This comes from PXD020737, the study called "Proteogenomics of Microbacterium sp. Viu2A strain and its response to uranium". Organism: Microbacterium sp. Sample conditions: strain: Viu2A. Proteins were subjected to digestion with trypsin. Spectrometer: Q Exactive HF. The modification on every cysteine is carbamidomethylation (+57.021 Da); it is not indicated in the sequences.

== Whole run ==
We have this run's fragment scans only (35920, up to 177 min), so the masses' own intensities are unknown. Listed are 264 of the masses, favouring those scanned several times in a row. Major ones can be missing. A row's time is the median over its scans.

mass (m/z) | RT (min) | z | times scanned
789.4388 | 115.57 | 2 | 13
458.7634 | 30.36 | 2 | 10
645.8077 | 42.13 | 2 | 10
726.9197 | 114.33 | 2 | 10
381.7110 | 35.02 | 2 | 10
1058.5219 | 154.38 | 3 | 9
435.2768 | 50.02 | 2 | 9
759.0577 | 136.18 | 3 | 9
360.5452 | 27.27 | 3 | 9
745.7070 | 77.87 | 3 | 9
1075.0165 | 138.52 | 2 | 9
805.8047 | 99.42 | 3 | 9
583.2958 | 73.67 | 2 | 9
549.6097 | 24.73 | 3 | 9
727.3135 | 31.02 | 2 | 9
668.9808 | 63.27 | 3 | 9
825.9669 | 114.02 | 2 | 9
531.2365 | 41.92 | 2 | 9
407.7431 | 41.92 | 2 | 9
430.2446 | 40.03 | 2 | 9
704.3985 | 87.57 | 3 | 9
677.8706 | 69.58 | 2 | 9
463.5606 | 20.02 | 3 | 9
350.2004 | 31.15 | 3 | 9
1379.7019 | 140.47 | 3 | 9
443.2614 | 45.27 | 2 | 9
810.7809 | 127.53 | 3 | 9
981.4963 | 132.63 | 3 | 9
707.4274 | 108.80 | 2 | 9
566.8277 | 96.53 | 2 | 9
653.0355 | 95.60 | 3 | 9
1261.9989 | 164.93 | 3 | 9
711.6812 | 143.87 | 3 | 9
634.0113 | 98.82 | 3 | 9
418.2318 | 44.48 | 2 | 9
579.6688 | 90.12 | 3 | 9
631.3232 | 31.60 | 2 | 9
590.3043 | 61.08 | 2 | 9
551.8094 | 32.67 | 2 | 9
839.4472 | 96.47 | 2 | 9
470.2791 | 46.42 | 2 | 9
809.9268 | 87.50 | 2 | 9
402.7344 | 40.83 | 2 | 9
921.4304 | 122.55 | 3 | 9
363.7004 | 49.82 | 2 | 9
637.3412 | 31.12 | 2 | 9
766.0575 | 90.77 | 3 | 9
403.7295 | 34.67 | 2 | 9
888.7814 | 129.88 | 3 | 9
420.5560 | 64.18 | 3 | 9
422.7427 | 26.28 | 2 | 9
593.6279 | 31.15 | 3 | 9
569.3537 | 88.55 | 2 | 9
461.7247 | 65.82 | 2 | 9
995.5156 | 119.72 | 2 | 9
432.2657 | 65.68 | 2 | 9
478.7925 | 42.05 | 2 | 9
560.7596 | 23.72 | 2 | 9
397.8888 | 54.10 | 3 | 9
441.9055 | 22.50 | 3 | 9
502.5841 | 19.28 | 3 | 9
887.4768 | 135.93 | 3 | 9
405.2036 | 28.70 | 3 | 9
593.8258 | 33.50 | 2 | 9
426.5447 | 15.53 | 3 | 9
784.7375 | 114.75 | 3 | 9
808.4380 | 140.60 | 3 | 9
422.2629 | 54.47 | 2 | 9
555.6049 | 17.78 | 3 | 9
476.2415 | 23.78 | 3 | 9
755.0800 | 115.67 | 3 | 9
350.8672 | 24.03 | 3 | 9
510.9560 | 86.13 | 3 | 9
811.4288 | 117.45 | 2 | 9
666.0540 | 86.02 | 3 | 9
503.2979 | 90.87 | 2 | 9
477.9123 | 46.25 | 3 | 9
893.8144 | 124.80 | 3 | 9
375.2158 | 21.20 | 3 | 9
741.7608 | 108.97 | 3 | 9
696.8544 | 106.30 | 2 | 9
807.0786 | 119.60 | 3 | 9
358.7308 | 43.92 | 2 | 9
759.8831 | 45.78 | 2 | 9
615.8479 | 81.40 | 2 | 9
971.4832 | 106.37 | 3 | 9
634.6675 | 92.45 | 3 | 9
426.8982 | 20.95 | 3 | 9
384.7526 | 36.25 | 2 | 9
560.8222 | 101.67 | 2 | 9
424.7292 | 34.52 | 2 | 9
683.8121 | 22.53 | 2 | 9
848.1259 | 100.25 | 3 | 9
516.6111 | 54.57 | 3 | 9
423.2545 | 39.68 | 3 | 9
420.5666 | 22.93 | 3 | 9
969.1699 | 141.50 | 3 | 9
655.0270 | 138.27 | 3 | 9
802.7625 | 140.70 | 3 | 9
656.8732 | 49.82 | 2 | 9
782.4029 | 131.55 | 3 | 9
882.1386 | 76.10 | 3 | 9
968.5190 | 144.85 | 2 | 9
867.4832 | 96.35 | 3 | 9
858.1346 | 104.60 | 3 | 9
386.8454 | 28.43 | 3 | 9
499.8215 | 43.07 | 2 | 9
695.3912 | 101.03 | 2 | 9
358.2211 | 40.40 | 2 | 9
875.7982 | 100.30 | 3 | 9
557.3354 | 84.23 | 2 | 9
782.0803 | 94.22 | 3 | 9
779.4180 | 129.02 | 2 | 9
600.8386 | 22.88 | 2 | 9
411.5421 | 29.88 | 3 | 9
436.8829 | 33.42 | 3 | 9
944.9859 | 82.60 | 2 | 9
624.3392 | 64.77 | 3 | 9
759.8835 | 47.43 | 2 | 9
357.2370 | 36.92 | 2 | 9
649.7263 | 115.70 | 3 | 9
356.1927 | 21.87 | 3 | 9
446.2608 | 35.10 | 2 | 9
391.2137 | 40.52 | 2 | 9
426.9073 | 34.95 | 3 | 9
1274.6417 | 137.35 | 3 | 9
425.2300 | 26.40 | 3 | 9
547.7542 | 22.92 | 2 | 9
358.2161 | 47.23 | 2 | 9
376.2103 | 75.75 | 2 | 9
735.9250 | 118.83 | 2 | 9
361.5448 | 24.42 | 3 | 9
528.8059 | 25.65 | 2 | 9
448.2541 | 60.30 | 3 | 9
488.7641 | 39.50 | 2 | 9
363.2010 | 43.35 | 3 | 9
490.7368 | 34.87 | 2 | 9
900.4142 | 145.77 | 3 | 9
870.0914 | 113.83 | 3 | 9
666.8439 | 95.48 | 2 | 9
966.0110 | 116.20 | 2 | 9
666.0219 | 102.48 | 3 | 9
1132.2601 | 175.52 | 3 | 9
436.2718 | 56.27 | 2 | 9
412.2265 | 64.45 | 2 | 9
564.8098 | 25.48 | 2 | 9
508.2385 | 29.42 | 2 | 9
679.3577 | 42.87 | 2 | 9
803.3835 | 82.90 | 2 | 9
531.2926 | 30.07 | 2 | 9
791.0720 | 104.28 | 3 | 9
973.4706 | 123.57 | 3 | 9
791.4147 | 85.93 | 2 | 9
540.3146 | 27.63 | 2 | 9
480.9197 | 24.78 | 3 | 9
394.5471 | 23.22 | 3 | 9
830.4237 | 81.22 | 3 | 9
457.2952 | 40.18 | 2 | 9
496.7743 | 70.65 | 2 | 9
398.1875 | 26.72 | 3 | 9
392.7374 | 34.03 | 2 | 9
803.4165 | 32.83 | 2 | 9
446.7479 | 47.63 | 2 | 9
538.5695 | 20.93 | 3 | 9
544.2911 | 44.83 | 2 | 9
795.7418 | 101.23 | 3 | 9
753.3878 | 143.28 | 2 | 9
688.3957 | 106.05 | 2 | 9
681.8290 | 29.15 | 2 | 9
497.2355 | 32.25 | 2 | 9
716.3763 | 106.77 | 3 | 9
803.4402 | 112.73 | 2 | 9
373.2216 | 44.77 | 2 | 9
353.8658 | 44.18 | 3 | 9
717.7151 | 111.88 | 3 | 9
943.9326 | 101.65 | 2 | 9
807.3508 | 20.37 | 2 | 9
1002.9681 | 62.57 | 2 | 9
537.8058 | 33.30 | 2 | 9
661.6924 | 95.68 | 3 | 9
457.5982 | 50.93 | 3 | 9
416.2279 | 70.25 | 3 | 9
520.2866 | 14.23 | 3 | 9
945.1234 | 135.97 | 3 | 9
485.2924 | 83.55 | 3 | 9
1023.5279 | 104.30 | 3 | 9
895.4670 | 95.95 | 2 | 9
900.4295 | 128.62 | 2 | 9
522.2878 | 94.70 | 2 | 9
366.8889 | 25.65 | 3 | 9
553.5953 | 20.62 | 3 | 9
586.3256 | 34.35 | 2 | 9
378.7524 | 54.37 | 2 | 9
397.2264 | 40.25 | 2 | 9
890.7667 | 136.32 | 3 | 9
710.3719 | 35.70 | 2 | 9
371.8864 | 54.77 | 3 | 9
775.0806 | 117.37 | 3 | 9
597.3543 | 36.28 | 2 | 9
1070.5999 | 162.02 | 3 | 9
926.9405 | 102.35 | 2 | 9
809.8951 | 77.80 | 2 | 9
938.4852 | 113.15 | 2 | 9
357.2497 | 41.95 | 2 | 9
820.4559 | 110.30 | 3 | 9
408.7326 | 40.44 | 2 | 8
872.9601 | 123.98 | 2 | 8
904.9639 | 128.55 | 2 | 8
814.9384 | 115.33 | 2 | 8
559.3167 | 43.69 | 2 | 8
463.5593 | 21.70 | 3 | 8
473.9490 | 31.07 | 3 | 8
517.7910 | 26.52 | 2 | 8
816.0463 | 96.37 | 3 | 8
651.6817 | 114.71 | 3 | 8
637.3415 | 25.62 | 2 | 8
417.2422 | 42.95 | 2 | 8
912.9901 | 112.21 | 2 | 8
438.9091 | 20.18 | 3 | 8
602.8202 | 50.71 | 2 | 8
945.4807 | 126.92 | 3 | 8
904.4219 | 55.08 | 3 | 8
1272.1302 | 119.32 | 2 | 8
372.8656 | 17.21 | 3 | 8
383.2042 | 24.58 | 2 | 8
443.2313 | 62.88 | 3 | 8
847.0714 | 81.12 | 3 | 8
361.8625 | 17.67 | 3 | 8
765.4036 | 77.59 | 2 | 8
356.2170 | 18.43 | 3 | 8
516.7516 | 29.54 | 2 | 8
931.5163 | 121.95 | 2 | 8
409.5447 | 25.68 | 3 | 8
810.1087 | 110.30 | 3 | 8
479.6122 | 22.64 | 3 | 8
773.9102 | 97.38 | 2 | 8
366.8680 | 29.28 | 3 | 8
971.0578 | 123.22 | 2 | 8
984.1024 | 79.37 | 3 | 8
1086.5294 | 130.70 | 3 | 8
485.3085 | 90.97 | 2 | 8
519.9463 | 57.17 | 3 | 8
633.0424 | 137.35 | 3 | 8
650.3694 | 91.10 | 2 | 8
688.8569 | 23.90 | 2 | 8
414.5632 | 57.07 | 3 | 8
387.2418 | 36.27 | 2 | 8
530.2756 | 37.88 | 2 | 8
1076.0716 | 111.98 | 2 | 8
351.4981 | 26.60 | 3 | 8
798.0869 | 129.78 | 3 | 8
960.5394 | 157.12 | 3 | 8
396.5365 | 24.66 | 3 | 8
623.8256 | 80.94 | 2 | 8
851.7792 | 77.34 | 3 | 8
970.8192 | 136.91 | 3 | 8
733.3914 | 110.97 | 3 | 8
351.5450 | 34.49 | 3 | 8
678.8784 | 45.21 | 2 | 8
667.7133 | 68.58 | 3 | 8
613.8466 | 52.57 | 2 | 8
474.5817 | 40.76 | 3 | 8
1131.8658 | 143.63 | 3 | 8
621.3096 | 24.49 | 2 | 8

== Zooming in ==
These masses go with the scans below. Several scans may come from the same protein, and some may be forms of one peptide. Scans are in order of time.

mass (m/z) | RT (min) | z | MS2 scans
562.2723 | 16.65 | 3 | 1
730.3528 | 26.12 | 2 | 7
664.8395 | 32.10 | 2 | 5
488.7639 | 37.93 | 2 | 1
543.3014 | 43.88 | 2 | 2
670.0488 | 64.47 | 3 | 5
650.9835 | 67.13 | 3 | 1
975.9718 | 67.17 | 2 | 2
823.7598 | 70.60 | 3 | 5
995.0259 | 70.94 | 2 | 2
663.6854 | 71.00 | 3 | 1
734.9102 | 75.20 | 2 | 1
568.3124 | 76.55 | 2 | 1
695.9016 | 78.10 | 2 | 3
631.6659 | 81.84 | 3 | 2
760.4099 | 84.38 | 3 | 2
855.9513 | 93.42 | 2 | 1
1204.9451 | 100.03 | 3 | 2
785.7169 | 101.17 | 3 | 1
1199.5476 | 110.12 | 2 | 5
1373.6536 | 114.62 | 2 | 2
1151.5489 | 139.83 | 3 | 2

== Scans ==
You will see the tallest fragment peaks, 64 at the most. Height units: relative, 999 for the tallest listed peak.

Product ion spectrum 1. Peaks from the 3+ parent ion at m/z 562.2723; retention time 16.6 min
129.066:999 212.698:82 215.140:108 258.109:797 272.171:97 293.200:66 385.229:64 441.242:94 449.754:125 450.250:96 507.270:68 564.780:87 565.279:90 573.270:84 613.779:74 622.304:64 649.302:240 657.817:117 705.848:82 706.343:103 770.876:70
Peak labels:
mz,ion
129.066,b(2)
258.109,b(3)
272.171,y(2)
385.229,y(6) 2+
441.242,y(7)-NH3 2+
449.754,y(7) 2+
507.270,y(8) 2+
564.780,y(9) 2+
565.279,y(9) 2+ isotope
613.779,y(10)-NH3 2+
622.304,y(10) 2+
649.302,y(11)-NH3 2+
657.817,y(11) 2+
705.848,y(12)-NH3 2+
Peptide: GAELADDDERARNPR
Est. probability: 99%
Source protein: 16S rRNA (Cytosine(1402)-N(4))-methyltransferase RsmH (rsmH, A0ACD4BA88, Microbacterium maritypicum)

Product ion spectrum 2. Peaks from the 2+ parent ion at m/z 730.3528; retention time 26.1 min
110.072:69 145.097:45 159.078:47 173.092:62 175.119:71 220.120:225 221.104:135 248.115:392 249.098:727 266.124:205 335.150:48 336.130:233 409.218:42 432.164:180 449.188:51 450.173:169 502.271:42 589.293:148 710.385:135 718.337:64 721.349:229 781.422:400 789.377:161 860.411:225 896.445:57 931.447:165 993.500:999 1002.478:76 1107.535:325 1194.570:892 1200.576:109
Peak labels: none
Peptide: unidentified

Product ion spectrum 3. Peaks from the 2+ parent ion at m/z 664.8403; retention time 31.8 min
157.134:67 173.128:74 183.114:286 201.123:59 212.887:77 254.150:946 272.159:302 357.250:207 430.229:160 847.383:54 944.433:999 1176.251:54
Peak labels:
mz,ion
173.128,a(2)
183.114,b(2)-H2O
201.123,b(2)
254.150,b(3)-H2O
272.159,b(3)
430.229,y(4)
847.383,y(8)
944.433,y(9)
Peptide: VTAIPSENSPEGK
Est. probability: 90%
Source protein: Aconitate hydratase A (F6W70_08850, A0AAD3X587, Microbacterium maritypicum)

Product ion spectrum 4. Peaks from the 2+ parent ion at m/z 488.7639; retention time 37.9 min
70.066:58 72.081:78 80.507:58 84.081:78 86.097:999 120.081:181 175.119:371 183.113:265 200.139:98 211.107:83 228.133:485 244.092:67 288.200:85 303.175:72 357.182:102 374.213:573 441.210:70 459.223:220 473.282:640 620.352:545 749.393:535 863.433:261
Peak labels:
mz,ion
86.097,immonium L/I
120.081,immonium F
175.119,y(1)
200.139,a(2)
211.107,b(2)-NH3
228.133,b(2)
244.092,internal NE
357.182,b(3)
620.352,y(5)
749.393,y(6)
863.433,y(7)
Peptide: LNEIGQFR
Est. probability: 99%
Source protein: Epoxide hydrolase (MTE01_01660, A0A4Y3QG97, Microbacterium testaceum)

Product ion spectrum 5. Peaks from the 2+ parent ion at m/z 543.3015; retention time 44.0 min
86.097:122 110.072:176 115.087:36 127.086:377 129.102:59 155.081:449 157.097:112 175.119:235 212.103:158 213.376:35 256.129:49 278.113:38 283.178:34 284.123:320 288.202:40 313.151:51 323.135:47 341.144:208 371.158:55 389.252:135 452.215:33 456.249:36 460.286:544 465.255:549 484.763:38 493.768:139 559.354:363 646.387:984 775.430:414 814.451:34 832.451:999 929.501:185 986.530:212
Peak labels:
mz,ion
86.097,immonium L/I
127.086,internal GP-CO
129.102,a(2)
155.081,internal GP
157.097,b(2)
175.119,y(1)
212.103,internal GPG
284.123,internal PGE
288.202,y(2)
341.144,internal GPGE
371.158,internal PGES
389.252,y(3)
456.249,y(9)-H2O 2+
460.286,y(4)
465.255,y(9) 2+
484.763,y(10)-H2O 2+
493.768,y(10) 2+
559.354,y(5)
646.387,y(6)
775.430,y(7)
832.451,y(8)
929.501,y(9)
986.530,y(10)
Peptide: VGPGESVATLR
Est. probability: 99%
Source protein: Trehalose 6-phosphate phosphatase (otsB, A0AAD3X4K7, Microbacterium maritypicum)

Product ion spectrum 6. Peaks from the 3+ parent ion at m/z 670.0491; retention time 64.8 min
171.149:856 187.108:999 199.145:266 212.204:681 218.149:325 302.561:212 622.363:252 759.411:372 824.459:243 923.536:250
Peak labels:
mz,ion
171.149,a(2)
199.145,b(2)
218.149,y(2)
824.459,y(7)
923.536,y(8)
Peptide: VVPPGTGIVHQVNIEHLAK
Est. probability: 60%
Source protein: Aconitate hydratase A (F6W70_08850, A0AAD3X587, Microbacterium maritypicum), if the peptide is right

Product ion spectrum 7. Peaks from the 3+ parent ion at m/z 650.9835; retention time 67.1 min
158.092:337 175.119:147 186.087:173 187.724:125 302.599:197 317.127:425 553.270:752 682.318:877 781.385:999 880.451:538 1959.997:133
Peak labels:
mz,ion
158.092,a(2)
175.119,y(1)
186.087,b(2)
317.127,b(3)
553.270,y(5)
682.318,y(6)
781.385,y(7)
880.451,y(8)
Peptide: NAMVAAVNDGQVVEGGYTR
Est. probability: 90%
Source protein: Aconitate hydratase A (F6W70_08850, A0AAD3X587, Microbacterium maritypicum)

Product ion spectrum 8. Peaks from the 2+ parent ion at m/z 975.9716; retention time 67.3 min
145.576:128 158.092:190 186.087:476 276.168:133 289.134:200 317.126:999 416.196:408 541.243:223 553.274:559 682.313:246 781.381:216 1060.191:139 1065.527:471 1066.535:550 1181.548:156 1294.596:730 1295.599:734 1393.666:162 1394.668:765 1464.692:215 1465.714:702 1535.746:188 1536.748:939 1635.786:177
Same neutral mass as scan 7, at another charge and at about the same time. Recurring here: scan 7's b(2), b(3), y(5), y(6) and y(7).
Peak labels:
mz,ion
158.092,a(2)
186.087,b(2)
276.168,y(2)
289.134,a(3)
317.126,b(3)
416.196,b(4)
541.243,b(6)-NH3
553.274,y(5)
682.313,y(6)
781.381,y(7)
1065.527,y(10)
1066.535,y(10) isotope
1294.596,y(12)
1295.599,y(12) isotope
1393.666,y(13)
1464.692,y(14)
1535.746,y(15)
Peptide: NAMVAAVNDGQVVEGGYTR
Est. probability: 99%
Source protein: Aconitate hydratase A (F6W70_08850, A0AAD3X587, Microbacterium maritypicum)

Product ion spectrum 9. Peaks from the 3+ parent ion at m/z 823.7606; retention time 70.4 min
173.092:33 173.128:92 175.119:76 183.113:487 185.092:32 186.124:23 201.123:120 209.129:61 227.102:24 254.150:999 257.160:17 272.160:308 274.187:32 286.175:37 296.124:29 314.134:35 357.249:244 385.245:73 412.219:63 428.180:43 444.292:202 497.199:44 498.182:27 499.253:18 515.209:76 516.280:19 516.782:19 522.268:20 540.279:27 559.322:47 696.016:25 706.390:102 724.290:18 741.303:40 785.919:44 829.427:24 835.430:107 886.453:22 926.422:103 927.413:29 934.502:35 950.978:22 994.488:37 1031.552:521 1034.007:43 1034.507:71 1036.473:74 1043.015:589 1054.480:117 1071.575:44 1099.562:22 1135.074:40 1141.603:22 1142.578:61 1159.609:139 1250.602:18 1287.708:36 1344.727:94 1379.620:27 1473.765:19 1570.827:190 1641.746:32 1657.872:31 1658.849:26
Relative to scan 3, this peptide measures about 1140.59 Da heavier. The peaks in common include that scan's b(2) and b(3). Moved by the same mass: scan 3's y(4) to 1570.827 (y(14) here).
Peak labels:
mz,ion
173.092,internal TA
173.128,a(2)
175.119,y(1)
183.113,b(2)-H2O
185.092,internal PS
186.124,internal GK
201.123,b(2)
227.102,internal PE
254.150,b(3)-H2O
257.160,y(2)-NH3
272.160,b(3)
274.187,y(2)
286.175,internal TAI
296.124,internal PSE-H2O
314.134,internal PSE
357.249,a(4)
385.245,b(4)
412.219,internal PEGK
428.180,internal PSEN
444.292,y(4)
515.209,internal PSENS
516.280,y(9) 2+
516.782,y(9) 2+ isotope
540.279,internal PEGKQ
559.322,y(5)
706.390,y(6)
785.919,y(14) 2+
829.427,y(15) 2+
835.430,y(7)
886.453,y(16) 2+
934.502,y(8)
950.978,y(17) 2+
994.488,y(18) 2+
1031.552,y(9)
1034.007,y(19)-H2O 2+
1034.507,y(19)-NH3 2+
1043.015,y(19) 2+
1099.562,y(20) 2+
1135.074,y(21) 2+
1141.603,y(10)-H2O
1142.578,y(10)-NH3
1159.609,y(10)
1287.708,y(11)
1344.727,y(12)
1473.765,y(13)
1570.827,y(14)
Peptide: VTAIPSENSPEGKQPVEFDAVVR
Est. probability: 99%
Source protein: Aconitate hydratase A (F6W70_08850, A0AAD3X587, Microbacterium maritypicum)

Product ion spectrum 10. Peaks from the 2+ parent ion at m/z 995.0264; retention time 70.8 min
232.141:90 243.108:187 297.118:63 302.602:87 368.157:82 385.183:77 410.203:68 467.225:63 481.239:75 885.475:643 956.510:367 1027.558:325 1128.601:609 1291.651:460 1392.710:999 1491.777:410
Peak labels:
mz,ion
232.141,y(2)
243.108,internal ANG
410.203,b(5)-NH3
481.239,b(6)-NH3
885.475,y(9)
956.510,y(10)
1027.558,y(11)
1128.601,y(12)
1291.651,y(13)
1392.710,y(14)
1491.777,y(15)
Peptide: IAANGAVTYTAAPAALTAEGR
Est. probability: 90%
Source protein: Htaa domain-containing protein (F6W70_11720, A0AAD3X0I5, Microbacterium maritypicum)

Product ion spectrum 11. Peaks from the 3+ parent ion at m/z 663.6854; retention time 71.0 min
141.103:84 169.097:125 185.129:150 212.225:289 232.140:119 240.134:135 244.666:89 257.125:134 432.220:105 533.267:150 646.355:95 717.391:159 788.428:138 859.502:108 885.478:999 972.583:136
Peak labels:
mz,ion
141.103,internal AP-CO
169.097,internal AP
185.129,b(2)
232.140,y(2)
240.134,internal AAP
257.125,internal AAN
432.220,y(4)
533.267,y(5)
646.355,y(6)
717.391,y(7)
788.428,y(8)
885.478,y(9)
Peptide: IAANGAVTYTAAPAALTAEGR
Est. probability: 90%
Source protein: Htaa domain-containing protein (F6W70_11720, A0AAD3X0I5, Microbacterium maritypicum)

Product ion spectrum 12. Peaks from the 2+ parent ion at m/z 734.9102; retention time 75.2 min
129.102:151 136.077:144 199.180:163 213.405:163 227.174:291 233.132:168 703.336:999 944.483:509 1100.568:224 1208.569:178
Peak labels:
mz,ion
199.180,a(2)
227.174,b(2)
703.336,y(7)
944.483,y(9)
1100.568,y(11)
Peptide: LLAAGVQLPGTTDGR
Est. probability: 90%
Source protein: ROK family transcriptional regulator (NMQ05_00545, A0ACD4B6V8, Microbacterium maritypicum)

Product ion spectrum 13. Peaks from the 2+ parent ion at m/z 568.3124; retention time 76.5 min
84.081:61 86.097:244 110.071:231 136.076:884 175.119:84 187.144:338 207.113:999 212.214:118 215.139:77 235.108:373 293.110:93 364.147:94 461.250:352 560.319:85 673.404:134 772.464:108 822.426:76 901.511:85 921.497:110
Peak labels:
mz,ion
84.081,immonium K-NH3
86.097,immonium L/I
136.076,immonium Y
207.113,a(2)
235.108,b(2)
293.110,internal YE
364.147,b(3)
461.250,y(3)
560.319,y(4)
673.404,y(5)
772.464,y(6)
901.511,y(7)
Peptide: AYEVLVWQK
Est. probability: 99%
Source protein: Htaa domain-containing protein (F6W70_11720, A0AAD3X0I5, Microbacterium maritypicum)

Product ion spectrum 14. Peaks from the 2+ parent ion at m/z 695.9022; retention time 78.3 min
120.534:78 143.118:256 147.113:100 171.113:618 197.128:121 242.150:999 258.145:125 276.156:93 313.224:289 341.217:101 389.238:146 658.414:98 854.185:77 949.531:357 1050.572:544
Peak labels:
mz,ion
143.118,a(2)
147.113,y(1)
171.113,b(2)
242.150,b(3)
258.145,y(2)-H2O
276.156,y(2)
313.224,a(4)
341.217,b(4)
389.238,y(3)
658.414,y(6)
949.531,y(9)
1050.572,y(10)
Peptide: LGAVTGAYVAVIEK
Est. probability: 99%
Source protein: Htaa domain-containing protein (F6W70_11720, A0AAD3X0I5, Microbacterium maritypicum)

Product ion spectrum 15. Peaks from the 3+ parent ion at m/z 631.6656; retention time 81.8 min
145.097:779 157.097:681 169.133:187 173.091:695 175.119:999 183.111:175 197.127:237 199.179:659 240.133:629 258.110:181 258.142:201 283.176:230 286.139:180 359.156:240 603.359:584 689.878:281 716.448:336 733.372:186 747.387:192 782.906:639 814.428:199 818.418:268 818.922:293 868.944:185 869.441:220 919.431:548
Peak labels:
mz,ion
145.097,internal TA-CO
157.097,b(2)
173.091,internal TA
175.119,y(1)
240.133,b(3)-H2O
258.110,internal AAD
258.142,b(3)
286.139,internal ADV
359.156,internal TAAD
689.878,y(12) 2+
747.387,y(13) 2+
782.906,y(14) 2+
814.428,y(7)-NH3
818.418,y(15) 2+
818.922,y(15) 2+ isotope
868.944,y(16) 2+
869.441,y(16) 2+ isotope
Peptide: GVTAADVIATYSEGNLRR
Est. probability: 90%
Source protein: 16S rRNA (Cytosine(1402)-N(4))-methyltransferase RsmH (rsmH, A0ACD4BA88, Microbacterium maritypicum)
Likely co-fragmented peptide: HGLVPVICVGETAGDLEK/3 at m/z 632.00, with b(6) 603.359, b(7) 716.448, y(7) 733.372, y(9) 919.431

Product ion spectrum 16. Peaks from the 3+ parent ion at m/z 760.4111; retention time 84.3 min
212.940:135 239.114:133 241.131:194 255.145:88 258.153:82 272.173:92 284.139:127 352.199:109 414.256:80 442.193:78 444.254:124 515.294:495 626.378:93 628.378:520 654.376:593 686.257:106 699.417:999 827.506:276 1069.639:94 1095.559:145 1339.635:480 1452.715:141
Peak labels: none
Peptide: no confident match

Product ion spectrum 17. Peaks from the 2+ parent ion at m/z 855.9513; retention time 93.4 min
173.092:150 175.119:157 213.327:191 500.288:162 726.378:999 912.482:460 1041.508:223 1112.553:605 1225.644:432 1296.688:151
Peak labels:
mz,ion
175.119,y(1)
500.288,y(4)
726.378,y(6)
912.482,y(8)
1041.508,y(9)
1112.553,y(10)
1225.644,y(11)
1296.688,y(12)
Peptide: ETLAALAESVPEPVER
Est. probability: 99%
Source protein: L-threonylcarbamoyladenylate synthase (NMQ05_10765, A0ACD4B1X4, Microbacterium maritypicum)

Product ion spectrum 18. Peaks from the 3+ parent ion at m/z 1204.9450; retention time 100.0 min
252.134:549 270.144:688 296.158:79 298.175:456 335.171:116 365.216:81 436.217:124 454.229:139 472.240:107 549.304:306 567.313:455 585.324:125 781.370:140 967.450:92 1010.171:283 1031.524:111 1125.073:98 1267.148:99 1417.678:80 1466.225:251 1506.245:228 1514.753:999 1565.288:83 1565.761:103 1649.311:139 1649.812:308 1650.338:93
Peak labels:
mz,ion
252.134,internal PAT-H2O
270.144,internal PAT
298.175,b(3)-H2O
567.313,b(6)-H2O
585.324,b(6)
1031.524,y(21) 2+
1267.148,y(26) 2+
1417.678,y(29) 2+
1466.225,y(30) 2+
1506.245,y(31)-NH3 2+
1514.753,y(31) 2+
1565.288,y(32) 2+
1565.761,b(33)-NH3 2+
1649.311,y(34) 2+
1649.812,y(34) 2+ isotope
Peptide: TTLPATPPATEGIDADEANLSALASGRPATVSASGFR
Est. probability: 60%
Source protein: Htaa domain-containing protein (F6W70_11720, A0AAD3X0I5, Microbacterium maritypicum), if the peptide is right

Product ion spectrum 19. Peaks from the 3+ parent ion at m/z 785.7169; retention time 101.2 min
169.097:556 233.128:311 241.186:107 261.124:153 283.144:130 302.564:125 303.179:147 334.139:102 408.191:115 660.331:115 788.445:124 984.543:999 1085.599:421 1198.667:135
Peak labels:
mz,ion
169.097,b(2)
233.128,internal PY-CO
261.124,internal PY
303.179,y(3)
334.139,internal FEG
408.191,internal PYF
660.331,y(6)
984.543,y(9)
1085.599,y(10)
1198.667,y(11)
Peptide: APYFEGMTMELTPVKDIEGAR
Est. probability: 90%
Source protein: Aconitate hydratase A (F6W70_08850, A0AAD3X587, Microbacterium maritypicum)

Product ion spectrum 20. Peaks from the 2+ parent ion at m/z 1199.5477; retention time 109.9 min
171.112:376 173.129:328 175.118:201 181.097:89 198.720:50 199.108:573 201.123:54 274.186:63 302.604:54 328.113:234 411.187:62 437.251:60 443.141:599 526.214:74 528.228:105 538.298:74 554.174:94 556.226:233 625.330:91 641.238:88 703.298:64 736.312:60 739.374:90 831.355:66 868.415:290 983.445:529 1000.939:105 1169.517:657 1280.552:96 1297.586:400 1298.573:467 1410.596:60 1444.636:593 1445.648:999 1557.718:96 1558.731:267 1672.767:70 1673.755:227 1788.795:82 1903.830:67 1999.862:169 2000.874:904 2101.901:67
Peak labels:
mz,ion
173.129,a(2)
175.118,y(1)
201.123,b(2)
274.186,y(2)
328.113,internal PDD
411.187,internal PTPD
437.251,y(3)
443.141,internal PDDD
526.214,internal PTPDD
538.298,y(4)
556.226,internal PDDDI
625.330,y(5)
641.238,internal PTPDDD
739.374,y(6)
868.415,y(7)
983.445,y(8)
1169.517,y(9)
1280.552,y(10)-NH3
1297.586,y(10)
1444.636,y(11)
1445.648,y(11) isotope
1557.718,y(12)
1672.767,y(13)
1999.862,y(16)
Peptide: SLPTPDDDIFQWDENSTYVR
Est. probability: 99%
Source protein: a variant or close relative of Aconitate hydratase A (F6W70_08850, A0AAD3X587, Microbacterium maritypicum)

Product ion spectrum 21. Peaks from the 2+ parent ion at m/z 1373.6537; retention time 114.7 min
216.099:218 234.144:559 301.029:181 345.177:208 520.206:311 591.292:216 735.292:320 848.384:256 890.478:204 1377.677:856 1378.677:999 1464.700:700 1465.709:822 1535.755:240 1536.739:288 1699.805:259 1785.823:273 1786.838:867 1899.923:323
Peak labels:
mz,ion
216.099,b(2)
234.144,y(2)
345.177,y(3)-H2O
520.206,internal FEQD
591.292,y(5)
735.292,b(6)
848.384,b(7)
890.478,y(8)
1377.677,y(13)
1378.677,y(13) isotope
1464.700,y(14)
1465.709,y(14) isotope
1535.755,y(15)
1785.823,y(17)
Peptide: SQFEQDILSYASPSTSDSIVDLESK
Est. probability: 90%
Source protein: Aconitate hydratase A (F6W70_08850, A0AAD3X587, Microbacterium maritypicum)

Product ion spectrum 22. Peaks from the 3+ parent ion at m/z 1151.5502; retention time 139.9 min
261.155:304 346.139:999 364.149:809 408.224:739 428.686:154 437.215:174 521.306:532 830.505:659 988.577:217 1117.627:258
Peak labels:
mz,ion
261.155,y(3)
346.139,b(3)-H2O
364.149,b(3)
408.224,y(4)
437.215,internal PGGPQ
521.306,y(5)
830.505,y(8)
988.577,y(10)
1117.627,y(11)
Peptide: DFTLPGGPQSYIYDASM[+15.9949]NYQAEGTPLVIFGGK
Est. probability: 60%
Source protein: Aconitate hydratase A (F6W70_08850, A0AAD3X587, Microbacterium maritypicum), if the peptide is right

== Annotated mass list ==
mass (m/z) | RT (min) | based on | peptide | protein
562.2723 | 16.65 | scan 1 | GAELADDDERARNPR | rsmH
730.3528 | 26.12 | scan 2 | unknown | -
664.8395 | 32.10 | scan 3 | VTAIPSENSPEGK | Aconitate hydratase A (A0AAD3X587)
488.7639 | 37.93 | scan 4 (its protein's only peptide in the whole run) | LNEIGQFR | Epoxide hydrolase (A0A4Y3QG97) (rests on one peptide)
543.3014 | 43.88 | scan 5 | VGPGESVATLR | otsB
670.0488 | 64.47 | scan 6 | VVPPGTGIVHQVNIEHLAK (uncertain) | Aconitate hydratase A (A0AAD3X587), if the peptide is right
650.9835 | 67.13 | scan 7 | NAMVAAVNDGQVVEGGYTR | Aconitate hydratase A (A0AAD3X587)
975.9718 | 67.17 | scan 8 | NAMVAAVNDGQVVEGGYTR | Aconitate hydratase A (A0AAD3X587)
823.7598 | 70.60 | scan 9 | VTAIPSENSPEGKQPVEFDAVVR | Aconitate hydratase A (A0AAD3X587)
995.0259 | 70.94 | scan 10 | IAANGAVTYTAAPAALTAEGR | Htaa domain-containing protein (A0AAD3X0I5)
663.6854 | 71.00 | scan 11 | IAANGAVTYTAAPAALTAEGR | Htaa domain-containing protein (A0AAD3X0I5)
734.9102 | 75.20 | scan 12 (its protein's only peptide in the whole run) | LLAAGVQLPGTTDGR | ROK family transcriptional regulator (A0ACD4B6V8) (rests on one peptide)
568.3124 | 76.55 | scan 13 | AYEVLVWQK | Htaa domain-containing protein (A0AAD3X0I5)
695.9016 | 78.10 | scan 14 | LGAVTGAYVAVIEK | Htaa domain-containing protein (A0AAD3X0I5)
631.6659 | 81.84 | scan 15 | GVTAADVIATYSEGNLRR | rsmH
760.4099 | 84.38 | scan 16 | unknown | -
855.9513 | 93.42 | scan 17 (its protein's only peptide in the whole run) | ETLAALAESVPEPVER | L-threonylcarbamoyladenylate synthase (A0ACD4B1X4) (rests on one peptide)
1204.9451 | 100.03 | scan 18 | TTLPATPPATEGIDADEANLSALASGRPATVSASGFR (uncertain) | Htaa domain-containing protein (A0AAD3X0I5), if the peptide is right
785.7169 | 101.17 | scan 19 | APYFEGMTMELTPVKDIEGAR | Aconitate hydratase A (A0AAD3X587)
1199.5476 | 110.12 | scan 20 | SLPTPDDDIFQWDENSTYVR | a variant or close relative of Aconitate hydratase A (A0AAD3X587)
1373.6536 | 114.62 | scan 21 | SQFEQDILSYASPSTSDSIVDLESK | Aconitate hydratase A (A0AAD3X587)
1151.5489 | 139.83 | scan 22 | DFTLPGGPQSYIYDASM[+15.9949]NYQAEGTPLVIFGGK (uncertain) | Aconitate hydratase A (A0AAD3X587), if the peptide is right

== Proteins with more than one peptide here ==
- Scans 1 and 15: 2 peptides of 16S rRNA (Cytosine(1402)-N(4))-methyltransferase RsmH (rsmH, A0ACD4BA88, Microbacterium maritypicum). These scans cover residues 132-149 and 282-296 of its 312 residues.
- Scans 3, 7, 8, 9, 19, 20 and 21: 6 peptides of Aconitate hydratase A (F6W70_08850, A0AAD3X587, Microbacterium maritypicum) or of its close relatives. Scans 6 and 22 may belong here too.
- Scans 10, 11, 13 and 14: 3 peptides of Htaa domain-containing protein (F6W70_11720, A0AAD3X0I5, Microbacterium maritypicum). These scans cover residues 119-127, 658-671 and 999-1019 of its 1398 residues. Scan 18 may belong here too.